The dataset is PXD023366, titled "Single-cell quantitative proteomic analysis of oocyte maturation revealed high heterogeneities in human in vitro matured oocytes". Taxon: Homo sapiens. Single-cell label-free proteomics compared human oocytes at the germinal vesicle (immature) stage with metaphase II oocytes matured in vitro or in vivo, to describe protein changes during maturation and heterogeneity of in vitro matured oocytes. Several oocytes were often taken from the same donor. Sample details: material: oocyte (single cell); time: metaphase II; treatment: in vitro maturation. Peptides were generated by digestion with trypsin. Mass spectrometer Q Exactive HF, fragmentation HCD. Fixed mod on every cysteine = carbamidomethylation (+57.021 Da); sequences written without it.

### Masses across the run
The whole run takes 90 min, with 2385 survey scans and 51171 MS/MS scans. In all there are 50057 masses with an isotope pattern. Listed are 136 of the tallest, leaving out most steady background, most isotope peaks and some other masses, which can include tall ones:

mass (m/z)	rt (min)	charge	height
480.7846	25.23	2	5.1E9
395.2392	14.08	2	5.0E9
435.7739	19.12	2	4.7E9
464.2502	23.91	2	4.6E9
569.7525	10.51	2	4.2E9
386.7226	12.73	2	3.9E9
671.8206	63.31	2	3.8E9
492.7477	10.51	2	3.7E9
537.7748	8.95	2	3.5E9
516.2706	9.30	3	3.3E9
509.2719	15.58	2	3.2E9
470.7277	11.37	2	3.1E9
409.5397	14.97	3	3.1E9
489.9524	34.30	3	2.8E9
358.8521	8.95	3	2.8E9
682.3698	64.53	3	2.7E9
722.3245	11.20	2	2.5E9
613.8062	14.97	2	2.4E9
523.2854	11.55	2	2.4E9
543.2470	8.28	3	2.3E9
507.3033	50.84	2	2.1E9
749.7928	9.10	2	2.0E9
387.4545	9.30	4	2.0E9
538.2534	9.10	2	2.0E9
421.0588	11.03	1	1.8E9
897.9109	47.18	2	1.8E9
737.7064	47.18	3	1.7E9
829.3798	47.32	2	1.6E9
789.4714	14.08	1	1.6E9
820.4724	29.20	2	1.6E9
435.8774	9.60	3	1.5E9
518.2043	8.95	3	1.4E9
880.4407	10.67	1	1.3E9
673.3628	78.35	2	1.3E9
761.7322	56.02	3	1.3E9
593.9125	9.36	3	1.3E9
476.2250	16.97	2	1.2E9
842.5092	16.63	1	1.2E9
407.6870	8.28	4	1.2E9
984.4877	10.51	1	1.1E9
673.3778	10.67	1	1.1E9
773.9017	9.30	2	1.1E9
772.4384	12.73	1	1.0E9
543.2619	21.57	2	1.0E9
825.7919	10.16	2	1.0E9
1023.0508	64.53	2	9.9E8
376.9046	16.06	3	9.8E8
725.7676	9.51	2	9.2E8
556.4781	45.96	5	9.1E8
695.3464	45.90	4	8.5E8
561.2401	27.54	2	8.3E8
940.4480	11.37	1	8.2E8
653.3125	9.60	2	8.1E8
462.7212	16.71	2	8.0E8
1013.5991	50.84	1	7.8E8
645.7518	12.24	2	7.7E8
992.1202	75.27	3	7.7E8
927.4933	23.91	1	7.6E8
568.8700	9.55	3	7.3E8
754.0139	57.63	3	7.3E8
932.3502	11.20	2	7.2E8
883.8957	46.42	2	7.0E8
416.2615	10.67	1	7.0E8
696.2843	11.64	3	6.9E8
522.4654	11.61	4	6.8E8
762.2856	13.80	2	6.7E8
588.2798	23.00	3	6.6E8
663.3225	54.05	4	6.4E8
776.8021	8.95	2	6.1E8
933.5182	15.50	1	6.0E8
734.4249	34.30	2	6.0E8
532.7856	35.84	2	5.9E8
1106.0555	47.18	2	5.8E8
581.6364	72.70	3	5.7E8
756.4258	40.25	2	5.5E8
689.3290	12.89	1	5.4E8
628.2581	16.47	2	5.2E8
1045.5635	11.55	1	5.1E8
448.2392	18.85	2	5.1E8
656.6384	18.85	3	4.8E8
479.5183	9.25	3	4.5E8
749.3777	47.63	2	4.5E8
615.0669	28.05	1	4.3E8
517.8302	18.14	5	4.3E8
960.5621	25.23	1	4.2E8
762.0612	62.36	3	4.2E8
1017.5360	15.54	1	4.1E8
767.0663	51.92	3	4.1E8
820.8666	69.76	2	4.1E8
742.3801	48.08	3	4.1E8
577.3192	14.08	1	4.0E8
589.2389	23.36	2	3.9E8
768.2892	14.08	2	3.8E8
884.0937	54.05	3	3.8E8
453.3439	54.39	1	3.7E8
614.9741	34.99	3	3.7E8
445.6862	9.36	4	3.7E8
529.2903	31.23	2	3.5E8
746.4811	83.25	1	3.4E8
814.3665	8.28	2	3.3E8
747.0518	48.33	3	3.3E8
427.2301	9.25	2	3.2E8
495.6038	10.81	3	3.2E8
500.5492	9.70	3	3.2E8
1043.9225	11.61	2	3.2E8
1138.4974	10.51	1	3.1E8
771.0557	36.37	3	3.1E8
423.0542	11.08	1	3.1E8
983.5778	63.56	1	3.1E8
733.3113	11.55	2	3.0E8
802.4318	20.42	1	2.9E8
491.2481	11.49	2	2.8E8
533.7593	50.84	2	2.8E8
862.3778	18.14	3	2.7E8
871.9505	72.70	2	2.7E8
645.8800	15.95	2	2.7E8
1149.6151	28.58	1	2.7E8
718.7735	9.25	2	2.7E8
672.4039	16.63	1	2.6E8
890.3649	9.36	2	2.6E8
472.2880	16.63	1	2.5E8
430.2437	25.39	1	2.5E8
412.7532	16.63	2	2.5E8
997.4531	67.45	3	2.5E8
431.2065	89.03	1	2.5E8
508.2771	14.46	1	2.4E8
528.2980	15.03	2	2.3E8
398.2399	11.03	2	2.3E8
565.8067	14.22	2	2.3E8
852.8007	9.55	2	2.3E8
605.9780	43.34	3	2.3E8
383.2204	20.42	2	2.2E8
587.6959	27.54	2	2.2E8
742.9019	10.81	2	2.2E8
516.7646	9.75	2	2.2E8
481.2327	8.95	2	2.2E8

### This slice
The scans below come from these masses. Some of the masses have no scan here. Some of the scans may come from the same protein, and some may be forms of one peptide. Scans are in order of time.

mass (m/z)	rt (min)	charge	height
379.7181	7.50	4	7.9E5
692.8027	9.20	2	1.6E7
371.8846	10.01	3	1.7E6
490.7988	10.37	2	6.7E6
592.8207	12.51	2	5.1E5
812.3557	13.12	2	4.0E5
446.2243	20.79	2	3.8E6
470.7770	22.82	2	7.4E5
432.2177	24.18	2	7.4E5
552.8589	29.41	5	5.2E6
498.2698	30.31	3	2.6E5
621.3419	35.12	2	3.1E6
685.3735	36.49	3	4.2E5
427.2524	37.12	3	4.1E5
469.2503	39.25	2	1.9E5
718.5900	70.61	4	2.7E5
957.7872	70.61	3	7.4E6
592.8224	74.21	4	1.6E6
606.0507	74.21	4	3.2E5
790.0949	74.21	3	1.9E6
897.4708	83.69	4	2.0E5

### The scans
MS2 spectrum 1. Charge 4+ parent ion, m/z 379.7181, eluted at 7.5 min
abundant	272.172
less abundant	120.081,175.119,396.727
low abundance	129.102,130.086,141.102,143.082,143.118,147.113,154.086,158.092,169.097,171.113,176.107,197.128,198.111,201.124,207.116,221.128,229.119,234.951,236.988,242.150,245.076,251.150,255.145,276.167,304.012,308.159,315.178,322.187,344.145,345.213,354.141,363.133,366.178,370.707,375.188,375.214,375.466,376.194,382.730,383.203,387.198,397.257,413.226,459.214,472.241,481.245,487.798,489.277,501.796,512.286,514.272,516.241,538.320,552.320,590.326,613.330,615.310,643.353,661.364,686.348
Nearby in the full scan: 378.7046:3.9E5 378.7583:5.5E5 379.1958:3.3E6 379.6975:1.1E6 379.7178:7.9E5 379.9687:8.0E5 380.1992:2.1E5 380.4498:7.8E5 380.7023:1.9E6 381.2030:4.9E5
Identified fragments:
396.727 b7++
175.119 y1+
413.226 y3+
276.167 y2+
514.272 y4+
207.116 y3++
501.796 b9++
158.092 y1-NH3+
489.277 y9++
375.466 precursor-H2O++++ iso1
383.203 b3+
552.320 b10++
198.111 y3-H2O++
366.178 b3-NH3+
375.214 precursor-H2O++++
Candidate: RPERPVGPLTHTR, 0.99
Source protein: SH3 domain-containing kinase-binding protein 1 (SH3KBP1, Q96B97)

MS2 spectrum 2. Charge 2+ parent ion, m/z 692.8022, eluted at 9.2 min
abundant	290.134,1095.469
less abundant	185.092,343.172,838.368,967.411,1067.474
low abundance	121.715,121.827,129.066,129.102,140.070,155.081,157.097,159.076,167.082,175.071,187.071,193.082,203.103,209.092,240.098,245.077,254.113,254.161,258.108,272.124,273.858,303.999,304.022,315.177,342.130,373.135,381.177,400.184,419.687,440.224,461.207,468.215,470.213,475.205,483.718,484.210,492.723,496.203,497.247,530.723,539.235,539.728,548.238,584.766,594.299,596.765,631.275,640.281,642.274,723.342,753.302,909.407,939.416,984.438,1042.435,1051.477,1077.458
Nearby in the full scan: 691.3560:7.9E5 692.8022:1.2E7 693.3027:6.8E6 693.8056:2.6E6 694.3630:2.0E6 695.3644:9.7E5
Identified fragments:
1095.469 b10+
290.134 y3+
185.092 int(PS)
1067.474 a10+
967.411 b9+
838.368 b8+
343.172 b3+
193.082 y2+
157.097 int(PS-CO)
723.342 b7+
272.124 y3-H2O+
548.238 b10++
484.210 b9++
939.416 a9+
496.203 int(PGPED)
245.077 int(ED)
596.765 b11++
1077.458 b10-H2O+
640.281 b12++
497.247 b5+
1042.435 y10+
419.687 b8++
167.082 int(PS-H2O)
400.184 y4-H2O+
475.205 b9-H2O++
258.108 int(EQ)
240.098 int(EQ-H2O)
631.275 b12-H2O++
381.177 int(PGPE)
187.071 b2+
315.177 a3+
175.071 y2-H2O+
539.728 b10-NH3++
373.135 int(DEQ)
159.076 a2+
440.224 b4+
254.161 int(RP)
539.235 b10-H2O++
155.081 int(PG)
594.299 b6+
342.130 int(PED)
Candidate: GERPGPEDEQPSS, 0.99
Source protein: ATPase family AAA domain-containing protein 3C (ATAD3C, Q5T2N8)

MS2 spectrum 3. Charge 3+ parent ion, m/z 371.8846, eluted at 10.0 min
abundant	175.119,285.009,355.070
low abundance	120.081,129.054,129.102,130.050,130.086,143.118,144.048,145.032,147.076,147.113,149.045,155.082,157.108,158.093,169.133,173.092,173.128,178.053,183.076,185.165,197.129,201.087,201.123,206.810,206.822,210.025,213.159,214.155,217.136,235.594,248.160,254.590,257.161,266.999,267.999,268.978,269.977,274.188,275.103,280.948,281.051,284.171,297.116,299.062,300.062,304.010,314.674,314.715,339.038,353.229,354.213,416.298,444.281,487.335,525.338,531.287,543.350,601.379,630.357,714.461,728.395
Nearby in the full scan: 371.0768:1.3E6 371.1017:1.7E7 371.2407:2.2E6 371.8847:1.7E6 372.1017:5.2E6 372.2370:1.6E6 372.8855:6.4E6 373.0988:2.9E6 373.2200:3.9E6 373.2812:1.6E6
Identified fragments:
175.119 y1+
158.093 y1-NH3+
714.461 y6+
601.379 y5+
487.335 y4+
183.076 b2-NH3+
416.298 y3+
157.108 y1-H2O+
Candidate: AQAELNALKR, 0.85
Source protein: Tumor susceptibility gene 101 protein (TSG101, Q99816)

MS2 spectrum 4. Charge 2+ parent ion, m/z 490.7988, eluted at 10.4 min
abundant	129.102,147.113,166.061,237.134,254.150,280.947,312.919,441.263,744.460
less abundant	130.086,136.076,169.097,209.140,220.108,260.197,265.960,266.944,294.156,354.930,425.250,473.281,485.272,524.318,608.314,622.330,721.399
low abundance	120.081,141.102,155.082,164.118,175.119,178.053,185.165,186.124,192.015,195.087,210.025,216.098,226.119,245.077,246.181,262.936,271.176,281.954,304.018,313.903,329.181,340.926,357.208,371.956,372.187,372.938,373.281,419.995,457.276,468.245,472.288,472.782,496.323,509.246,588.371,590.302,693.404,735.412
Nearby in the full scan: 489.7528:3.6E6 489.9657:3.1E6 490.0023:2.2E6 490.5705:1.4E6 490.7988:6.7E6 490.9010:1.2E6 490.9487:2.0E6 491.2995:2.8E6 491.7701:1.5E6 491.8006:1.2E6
Identified fragments:
441.263 y8++
744.460 y7+
237.134 b2+
129.102 y1-H2O+
147.113 y1+
130.086 y1-NH3+
209.140 a2+
721.399 b7+
260.197 y2+
608.314 b6+
294.156 b3+
588.371 y5+
329.181 int(SQL)
372.187 int(GVSQ)
373.281 y3+
693.404 a7+
590.302 b6-H2O+
Candidate: VHGVSQLIK, 0.99
Source protein: Leucine carboxyl methyltransferase 1 (LCMT1, Q9UIC8)

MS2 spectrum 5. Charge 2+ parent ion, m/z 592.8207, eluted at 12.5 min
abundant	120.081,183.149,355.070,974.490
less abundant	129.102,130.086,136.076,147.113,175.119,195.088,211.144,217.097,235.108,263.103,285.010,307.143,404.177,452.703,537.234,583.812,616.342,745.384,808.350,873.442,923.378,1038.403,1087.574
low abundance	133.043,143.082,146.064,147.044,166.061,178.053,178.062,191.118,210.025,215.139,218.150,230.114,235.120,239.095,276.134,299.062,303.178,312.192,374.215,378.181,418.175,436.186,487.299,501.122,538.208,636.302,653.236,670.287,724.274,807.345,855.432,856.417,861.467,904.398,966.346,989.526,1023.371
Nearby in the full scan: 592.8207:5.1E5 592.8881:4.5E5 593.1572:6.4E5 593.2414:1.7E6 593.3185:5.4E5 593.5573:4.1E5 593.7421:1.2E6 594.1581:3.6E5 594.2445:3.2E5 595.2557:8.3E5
Identified fragments:
974.490 y8+
183.149 a2+
211.144 b2+
745.384 y6+
873.442 y7+
175.119 y1+
1087.574 y9+
583.812 precursor-H2O++
616.342 y5+
487.299 y4+
374.215 y3+
312.192 b3+
856.417 y7-NH3+
855.432 y7-H2O+
303.178 y2+
Candidate: PLTQEEIAQR, 0.99
Source protein: Elongation factor-like GTPase 1 (EFL1, Q7Z2Z2)

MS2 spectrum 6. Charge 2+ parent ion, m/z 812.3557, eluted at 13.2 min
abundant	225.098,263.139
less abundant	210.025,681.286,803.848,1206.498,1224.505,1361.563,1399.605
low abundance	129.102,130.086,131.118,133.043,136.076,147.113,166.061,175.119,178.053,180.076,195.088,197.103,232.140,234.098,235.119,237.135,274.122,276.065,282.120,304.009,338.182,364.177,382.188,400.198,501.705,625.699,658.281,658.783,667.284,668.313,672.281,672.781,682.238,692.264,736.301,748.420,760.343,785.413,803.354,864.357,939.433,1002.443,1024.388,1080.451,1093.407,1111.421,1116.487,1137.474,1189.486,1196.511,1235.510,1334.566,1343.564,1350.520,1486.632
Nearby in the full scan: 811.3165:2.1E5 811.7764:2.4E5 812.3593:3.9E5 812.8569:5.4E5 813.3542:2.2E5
Identified fragments:
263.139 y2+
225.098 b2+
1224.505 b11+
1361.563 b12+
681.286 b12++
1206.498 b11-H2O+
1399.605 y12+
400.198 y3+
1196.511 a11+
382.188 y3-H2O+
235.119 int(HP)
197.103 a2+
1111.421 b10+
1343.564 b12-H2O+
672.781 b12-H2O++ iso1
1486.632 y13+
282.120 b3+
864.357 b8+
672.281 b12-H2O++
1093.407 b10-H2O+
760.343 y6+
338.182 int(SLH)
736.301 b7+
1116.487 y9+
133.043 imm(C(cam))
1024.388 b9+
1002.443 y8+
Candidate: HSGPENNQCSLHPF, 0.99
Source protein: Bone morphogenetic protein 15 (BMP15, O95972)

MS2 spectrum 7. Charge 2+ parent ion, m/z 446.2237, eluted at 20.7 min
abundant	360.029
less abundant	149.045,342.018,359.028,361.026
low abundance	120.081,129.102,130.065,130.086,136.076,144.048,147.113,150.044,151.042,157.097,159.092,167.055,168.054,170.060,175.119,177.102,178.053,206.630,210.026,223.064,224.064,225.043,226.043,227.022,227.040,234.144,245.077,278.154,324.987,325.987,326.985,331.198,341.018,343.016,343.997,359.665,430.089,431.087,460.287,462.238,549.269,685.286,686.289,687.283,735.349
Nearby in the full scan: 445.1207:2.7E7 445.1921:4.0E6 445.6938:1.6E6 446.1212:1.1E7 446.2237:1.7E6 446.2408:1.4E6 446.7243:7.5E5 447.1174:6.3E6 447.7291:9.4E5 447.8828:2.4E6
Identified fragments:
129.102 a2+
331.198 y3+
159.092 imm(W)
147.113 y1+
735.349 y6+
549.269 y5+
359.665 y6-NH3++
130.086 y1-NH3+
462.238 y4+
157.097 b2+
234.144 y2+
Candidate: GVWSMPSK, 0.90
Source protein: Palmitoyl-protein thioesterase ABHD10, mitochondrial (ABHD10, Q9NUJ1)

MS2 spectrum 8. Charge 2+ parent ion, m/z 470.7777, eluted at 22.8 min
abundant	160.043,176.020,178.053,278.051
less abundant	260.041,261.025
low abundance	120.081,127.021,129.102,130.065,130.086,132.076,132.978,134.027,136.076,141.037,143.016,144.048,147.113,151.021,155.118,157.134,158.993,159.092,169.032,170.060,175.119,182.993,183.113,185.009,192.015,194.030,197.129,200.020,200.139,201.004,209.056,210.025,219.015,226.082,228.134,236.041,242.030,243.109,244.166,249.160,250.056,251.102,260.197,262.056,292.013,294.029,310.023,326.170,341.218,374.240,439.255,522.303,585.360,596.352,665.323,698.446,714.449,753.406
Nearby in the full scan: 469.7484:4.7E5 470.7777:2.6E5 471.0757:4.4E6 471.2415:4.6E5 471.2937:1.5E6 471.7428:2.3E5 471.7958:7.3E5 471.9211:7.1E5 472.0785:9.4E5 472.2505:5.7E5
Identified fragments:
147.113 y1+
585.360 y5+
129.102 y1-H2O+
243.109 b2+
130.086 y1-NH3+
260.197 y2+
226.082 b2-NH3+
698.446 y6+
Candidate: NQLPVELK, 0.45
Source protein: Palmitoyl-protein thioesterase ABHD10, mitochondrial (ABHD10, Q9NUJ1), if the peptide is right

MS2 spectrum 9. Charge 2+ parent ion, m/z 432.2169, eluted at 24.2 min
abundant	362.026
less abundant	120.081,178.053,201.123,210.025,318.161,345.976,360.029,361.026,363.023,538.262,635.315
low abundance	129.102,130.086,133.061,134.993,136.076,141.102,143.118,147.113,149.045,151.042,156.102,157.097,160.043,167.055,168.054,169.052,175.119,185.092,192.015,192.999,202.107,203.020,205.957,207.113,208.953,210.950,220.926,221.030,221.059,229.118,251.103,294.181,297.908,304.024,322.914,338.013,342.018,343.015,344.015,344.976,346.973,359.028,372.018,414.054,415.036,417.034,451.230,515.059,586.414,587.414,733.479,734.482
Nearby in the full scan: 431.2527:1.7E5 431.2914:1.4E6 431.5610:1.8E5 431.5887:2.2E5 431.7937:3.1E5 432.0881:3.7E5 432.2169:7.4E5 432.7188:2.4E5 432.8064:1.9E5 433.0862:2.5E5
Identified fragments:
201.123 a2+
635.315 y5+
538.262 y4+
318.161 y5++
120.081 imm(F)
175.119 y1+
451.230 y3+
229.118 b2+
Candidate: DIPSFER, 0.90
Source protein: 26S proteasome non-ATPase regulatory subunit 8 (PSMD8, P48556)

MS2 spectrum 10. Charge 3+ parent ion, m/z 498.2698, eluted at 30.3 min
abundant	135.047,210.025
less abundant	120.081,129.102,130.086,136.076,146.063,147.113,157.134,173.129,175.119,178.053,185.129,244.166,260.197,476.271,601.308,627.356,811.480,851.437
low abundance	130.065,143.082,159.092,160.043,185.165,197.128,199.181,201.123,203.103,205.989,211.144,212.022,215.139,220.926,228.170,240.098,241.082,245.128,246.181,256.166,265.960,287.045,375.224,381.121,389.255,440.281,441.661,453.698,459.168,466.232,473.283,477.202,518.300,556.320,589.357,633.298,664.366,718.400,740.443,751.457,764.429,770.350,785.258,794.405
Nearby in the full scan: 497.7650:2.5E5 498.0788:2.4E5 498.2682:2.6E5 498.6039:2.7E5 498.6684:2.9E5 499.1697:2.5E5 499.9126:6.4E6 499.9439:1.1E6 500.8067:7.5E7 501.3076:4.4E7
Identified fragments:
129.102 y1-H2O+
147.113 y1+
120.081 imm(F)
260.197 y2+
476.271 y4+
130.086 y1-NH3+
589.357 y5+
718.400 y6+
375.224 y3+
389.255 b3+
518.300 b4+
Candidate: KFLEEQEITDLK, 0.99
Source protein: 6-phosphofructo-2-kinase/fructose-2,6-bisphosphatase 2 (PFKFB2, O60825)

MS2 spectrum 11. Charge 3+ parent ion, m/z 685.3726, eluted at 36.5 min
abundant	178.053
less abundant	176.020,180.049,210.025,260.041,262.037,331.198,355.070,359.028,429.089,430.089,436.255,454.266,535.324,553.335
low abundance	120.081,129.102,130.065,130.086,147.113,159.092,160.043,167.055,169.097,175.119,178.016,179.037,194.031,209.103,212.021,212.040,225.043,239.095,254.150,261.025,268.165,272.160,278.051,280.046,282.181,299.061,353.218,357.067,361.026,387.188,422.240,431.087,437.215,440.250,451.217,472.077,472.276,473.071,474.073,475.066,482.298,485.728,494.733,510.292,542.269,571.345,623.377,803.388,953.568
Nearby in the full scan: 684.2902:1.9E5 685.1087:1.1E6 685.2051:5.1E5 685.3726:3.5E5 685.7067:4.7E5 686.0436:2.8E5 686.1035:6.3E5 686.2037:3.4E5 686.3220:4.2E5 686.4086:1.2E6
Identified fragments:
331.198 y3+
485.728 b9-H2O++
953.568 y9+
129.102 y1-H2O+
494.733 b9++
209.103 b2+
147.113 y1+
387.188 b7++
451.217 b8++
130.086 y1-NH3+
437.215 b4+
542.269 b10-H2O++
Candidate: HALDAHQQSIPAVLEIPSK, 0.90
Source protein: V-type proton ATPase subunit F (ATP6V1F, Q16864)

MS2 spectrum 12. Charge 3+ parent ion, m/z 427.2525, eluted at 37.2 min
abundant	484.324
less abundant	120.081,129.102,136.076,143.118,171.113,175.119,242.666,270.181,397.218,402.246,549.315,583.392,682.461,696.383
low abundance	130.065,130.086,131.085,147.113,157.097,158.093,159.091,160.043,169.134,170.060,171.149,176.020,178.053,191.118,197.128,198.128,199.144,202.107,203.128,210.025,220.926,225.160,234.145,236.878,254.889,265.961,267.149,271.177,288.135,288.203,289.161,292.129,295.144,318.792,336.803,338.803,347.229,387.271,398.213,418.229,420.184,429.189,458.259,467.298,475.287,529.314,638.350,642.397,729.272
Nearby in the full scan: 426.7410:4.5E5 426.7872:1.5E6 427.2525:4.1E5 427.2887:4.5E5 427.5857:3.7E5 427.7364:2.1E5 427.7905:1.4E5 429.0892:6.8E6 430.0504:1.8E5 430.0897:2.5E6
Identified fragments:
129.102 y1-H2O+
136.076 imm(Y)
225.160 b2-NH3+
234.145 y2+
638.350 y5+
147.113 y1+
347.229 y3+
130.086 y1-NH3+
458.259 y4-NH3+
159.091 imm(W)
475.287 y4+
529.314 b4+
642.397 b5+
Candidate: KLTWLYQLSK, 0.90
Source protein: Cullin-1 (CUL1, Q13616)

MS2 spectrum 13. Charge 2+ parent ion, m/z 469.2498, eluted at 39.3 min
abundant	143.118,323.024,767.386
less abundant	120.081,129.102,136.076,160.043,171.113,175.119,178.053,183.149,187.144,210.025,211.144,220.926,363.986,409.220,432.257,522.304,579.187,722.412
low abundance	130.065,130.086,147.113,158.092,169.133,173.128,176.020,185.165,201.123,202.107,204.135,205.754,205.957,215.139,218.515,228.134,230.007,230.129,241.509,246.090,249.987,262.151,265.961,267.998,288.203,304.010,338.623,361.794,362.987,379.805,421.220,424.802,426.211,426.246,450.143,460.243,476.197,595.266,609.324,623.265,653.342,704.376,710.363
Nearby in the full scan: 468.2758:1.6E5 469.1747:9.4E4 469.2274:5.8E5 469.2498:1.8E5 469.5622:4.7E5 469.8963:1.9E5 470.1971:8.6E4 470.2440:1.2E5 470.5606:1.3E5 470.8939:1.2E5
Identified fragments:
767.386 y7+
143.118 a2+
175.119 y1+
120.081 imm(F)
522.304 y4+
171.113 b2+
409.220 y3+
710.363 y6+
262.151 y2+
653.342 y5+
158.092 y1-NH3+
246.090 int(GGM)
460.243 precursor-H2O++
228.134 b3+
Candidate: GLGGMLFSR, 0.99
Source protein: Phospholipase DDHD1 (DDHD1, Q8NEL9)

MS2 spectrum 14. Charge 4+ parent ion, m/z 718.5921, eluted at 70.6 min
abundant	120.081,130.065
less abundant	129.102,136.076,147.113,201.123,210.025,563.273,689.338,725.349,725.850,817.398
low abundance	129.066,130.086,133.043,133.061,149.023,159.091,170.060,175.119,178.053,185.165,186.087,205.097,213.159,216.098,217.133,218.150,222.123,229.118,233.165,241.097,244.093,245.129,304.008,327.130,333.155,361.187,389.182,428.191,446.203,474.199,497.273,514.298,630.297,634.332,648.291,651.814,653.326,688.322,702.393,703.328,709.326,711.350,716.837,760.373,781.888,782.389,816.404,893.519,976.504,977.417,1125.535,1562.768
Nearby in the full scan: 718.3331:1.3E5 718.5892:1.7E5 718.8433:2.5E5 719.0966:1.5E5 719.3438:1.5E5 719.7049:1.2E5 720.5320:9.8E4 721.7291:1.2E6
Identified fragments:
120.081 imm(F)
817.398 y8+
725.850 b13++ iso1
689.338 y6+
725.349 b13++
129.102 y1-H2O+
147.113 y1+
201.123 y2-NH3+
133.043 imm(C(cam))
977.417 y9+
651.814 b12++
976.504 b9+
130.086 y1-NH3+
760.373 y7+
186.087 int(GAG)
159.091 imm(W)
782.389 b14++ iso1
333.155 int(FGQ)
781.888 b14++
361.187 a4+
1562.768 b14+
218.150 y2+
446.203 b5+
327.130 int(PDN)
474.199 int(PDNF)
716.837 b13-NH3++
428.191 b5-H2O+
389.182 b4+
Candidate: SGPFGQVFRPDNFIFGQCGAGNNWAK, 0.90
Source protein: Tubulin beta-8 chain (TUBB8, Q3ZCM7)

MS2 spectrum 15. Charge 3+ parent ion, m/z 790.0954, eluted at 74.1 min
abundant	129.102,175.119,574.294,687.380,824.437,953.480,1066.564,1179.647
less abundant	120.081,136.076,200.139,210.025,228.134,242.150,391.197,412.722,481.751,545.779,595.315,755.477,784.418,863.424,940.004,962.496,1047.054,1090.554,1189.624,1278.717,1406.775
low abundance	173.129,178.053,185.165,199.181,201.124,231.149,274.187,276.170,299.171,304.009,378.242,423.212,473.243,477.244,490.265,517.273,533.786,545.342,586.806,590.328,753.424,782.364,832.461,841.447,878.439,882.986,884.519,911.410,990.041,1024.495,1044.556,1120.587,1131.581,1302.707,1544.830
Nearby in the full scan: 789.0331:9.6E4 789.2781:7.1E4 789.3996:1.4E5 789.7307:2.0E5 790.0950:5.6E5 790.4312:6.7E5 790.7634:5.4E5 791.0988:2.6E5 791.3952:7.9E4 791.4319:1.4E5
Identified fragments:
574.294 y5+
953.480 y8+
824.437 y7+
1066.564 y9+
687.380 y6+
175.119 y1+
1179.647 y10+
863.424 b8+
1090.554 b10+
412.722 y7++
200.139 int(VQ-CO)
962.496 b9+
1278.717 y11+
1189.624 b11+
228.134 int(VQ)
120.081 imm(F)
595.315 b11++
784.418 precursor-NH3+++
1047.054 y19++
1406.775 y12+
545.779 b10++
481.751 b9++
391.197 b3+
940.004 y17++
1302.707 b12+
1120.587 y20++
841.447 b15++
490.265 b4+
590.328 y10++
533.786 y9++
276.170 b2+
832.461 y15++
882.986 y16++
423.212 b8-H2O++
1544.830 b14+
753.424 y13++
473.243 b4-NH3+
477.244 y8++
299.171 int(AVQ)
517.273 y4+
586.806 b11-NH3++
Candidate: KFDVNTSAVQVLIEHIGNLDR, 0.99
Source protein: Clathrin heavy chain 1 (CLTC, Q00610)

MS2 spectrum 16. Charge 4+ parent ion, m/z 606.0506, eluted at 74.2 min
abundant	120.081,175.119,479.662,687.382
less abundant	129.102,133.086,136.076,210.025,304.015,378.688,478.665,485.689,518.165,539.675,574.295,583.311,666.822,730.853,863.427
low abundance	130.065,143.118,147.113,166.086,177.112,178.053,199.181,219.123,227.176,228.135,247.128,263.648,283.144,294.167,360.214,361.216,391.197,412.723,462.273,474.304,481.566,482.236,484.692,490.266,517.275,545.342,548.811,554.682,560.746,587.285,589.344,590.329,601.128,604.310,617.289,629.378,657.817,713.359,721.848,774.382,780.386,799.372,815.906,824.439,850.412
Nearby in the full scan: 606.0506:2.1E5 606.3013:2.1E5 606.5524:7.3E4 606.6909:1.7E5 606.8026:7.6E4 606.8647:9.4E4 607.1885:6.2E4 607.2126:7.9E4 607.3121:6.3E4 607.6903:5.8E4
Identified fragments:
120.081 imm(F)
175.119 y1+
687.382 y6+
574.295 y5+
863.427 b8+
490.266 b4+
462.273 a4+
774.382 b7-H2O+
517.275 y4+
824.439 y7+
604.310 b5+
412.723 y7++
587.285 b5-NH3+
799.372 b14++
391.197 b3+
Candidate: KFDVNTSAVQVLIEHIGNLDR and an iron(III) ion in place of three protons (+52.911 Da), position not fixed by the fragments, 0.40
Source protein: Clathrin heavy chain 1 (CLTC, Q00610), if the peptide is right

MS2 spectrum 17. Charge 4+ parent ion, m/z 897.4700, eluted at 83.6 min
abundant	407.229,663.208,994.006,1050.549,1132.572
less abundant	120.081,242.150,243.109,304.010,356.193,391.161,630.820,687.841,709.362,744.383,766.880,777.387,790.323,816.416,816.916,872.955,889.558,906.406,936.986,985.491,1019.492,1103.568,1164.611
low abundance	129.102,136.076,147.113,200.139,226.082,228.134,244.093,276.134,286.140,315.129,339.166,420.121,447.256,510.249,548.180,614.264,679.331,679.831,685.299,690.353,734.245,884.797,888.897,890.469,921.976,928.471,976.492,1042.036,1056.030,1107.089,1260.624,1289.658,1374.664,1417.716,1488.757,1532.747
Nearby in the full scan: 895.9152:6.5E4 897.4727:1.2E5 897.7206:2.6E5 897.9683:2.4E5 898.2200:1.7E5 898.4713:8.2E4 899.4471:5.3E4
Identified fragments:
994.006 y17++
407.229 y3+
1050.549 y18++
1132.572 b11+
243.109 int(QN)
1019.492 b10+
687.841 b13++
356.193 int(IQN)
816.916 y14++ iso1
744.383 b14++
816.416 y14++
872.955 y15++
1103.568 y9+
766.880 y13++
936.986 y16++
985.491 y17-NH3++
709.362 y12++
630.820 b12++
242.150 int(IQ)
906.406 b9+
244.093 int(DQ)
228.134 int(LN)
1374.664 b13+
1532.747 y13+
147.113 y1+
679.831 b13-NH3++ iso1
200.139 int(LN-CO)
679.331 b13-NH3++
1260.624 b12+
1042.036 y18-NH3++
1417.716 y12+
129.102 y1-H2O+
1289.658 y11+
928.471 y16-NH3++
510.249 b10++
286.140 b3+
136.076 imm(Y)
1107.089 y19++
921.976 b17++
Candidate: DGLNSPNHAIIQNLINQLVDQSVPRPSCVPYK, 0.99
Source protein: Bone morphogenetic protein 15 (BMP15, O95972)

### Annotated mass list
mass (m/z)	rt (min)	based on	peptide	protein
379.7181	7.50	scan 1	RPERPVGPLTHTR	SH3KBP1
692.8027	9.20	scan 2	GERPGPEDEQPSS	ATAD3C
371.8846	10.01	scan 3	AQAELNALKR	TSG101
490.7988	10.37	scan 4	VHGVSQLIK	LCMT1
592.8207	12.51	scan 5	PLTQEEIAQR	EFL1
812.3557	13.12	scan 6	HSGPENNQCSLHPF	BMP15
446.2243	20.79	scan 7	GVWSMPSK	ABHD10
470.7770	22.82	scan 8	NQLPVELK (only a guess)	ABHD10, if the peptide is right
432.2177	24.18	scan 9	DIPSFER	PSMD8
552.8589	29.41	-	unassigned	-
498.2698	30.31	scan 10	KFLEEQEITDLK	PFKFB2
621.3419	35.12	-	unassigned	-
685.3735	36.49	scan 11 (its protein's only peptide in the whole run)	HALDAHQQSIPAVLEIPSK	ATP6V1F (rests on one peptide)
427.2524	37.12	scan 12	KLTWLYQLSK	CUL1
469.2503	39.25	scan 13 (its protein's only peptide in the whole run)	GLGGMLFSR	DDHD1 (rests on one peptide)
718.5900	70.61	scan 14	SGPFGQVFRPDNFIFGQCGAGNNWAK	TUBB8
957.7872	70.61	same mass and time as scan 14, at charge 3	SGPFGQVFRPDNFIFGQCGAGNNWAK	TUBB8
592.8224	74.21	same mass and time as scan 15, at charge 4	KFDVNTSAVQVLIEHIGNLDR	CLTC
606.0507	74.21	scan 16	KFDVNTSAVQVLIEHIGNLDR plus an iron(III) ion in place of three protons (+52.911 Da), site not determined (only a guess)	CLTC, if the peptide is right
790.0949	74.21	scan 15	KFDVNTSAVQVLIEHIGNLDR	CLTC
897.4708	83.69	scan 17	DGLNSPNHAIIQNLINQLVDQSVPRPSCVPYK	BMP15

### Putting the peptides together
- Scans 6 and 17: 2 peptides of Bone morphogenetic protein 15 (BMP15, O95972). These scans cover residues 283-296 and 330-361 of its 392 residues.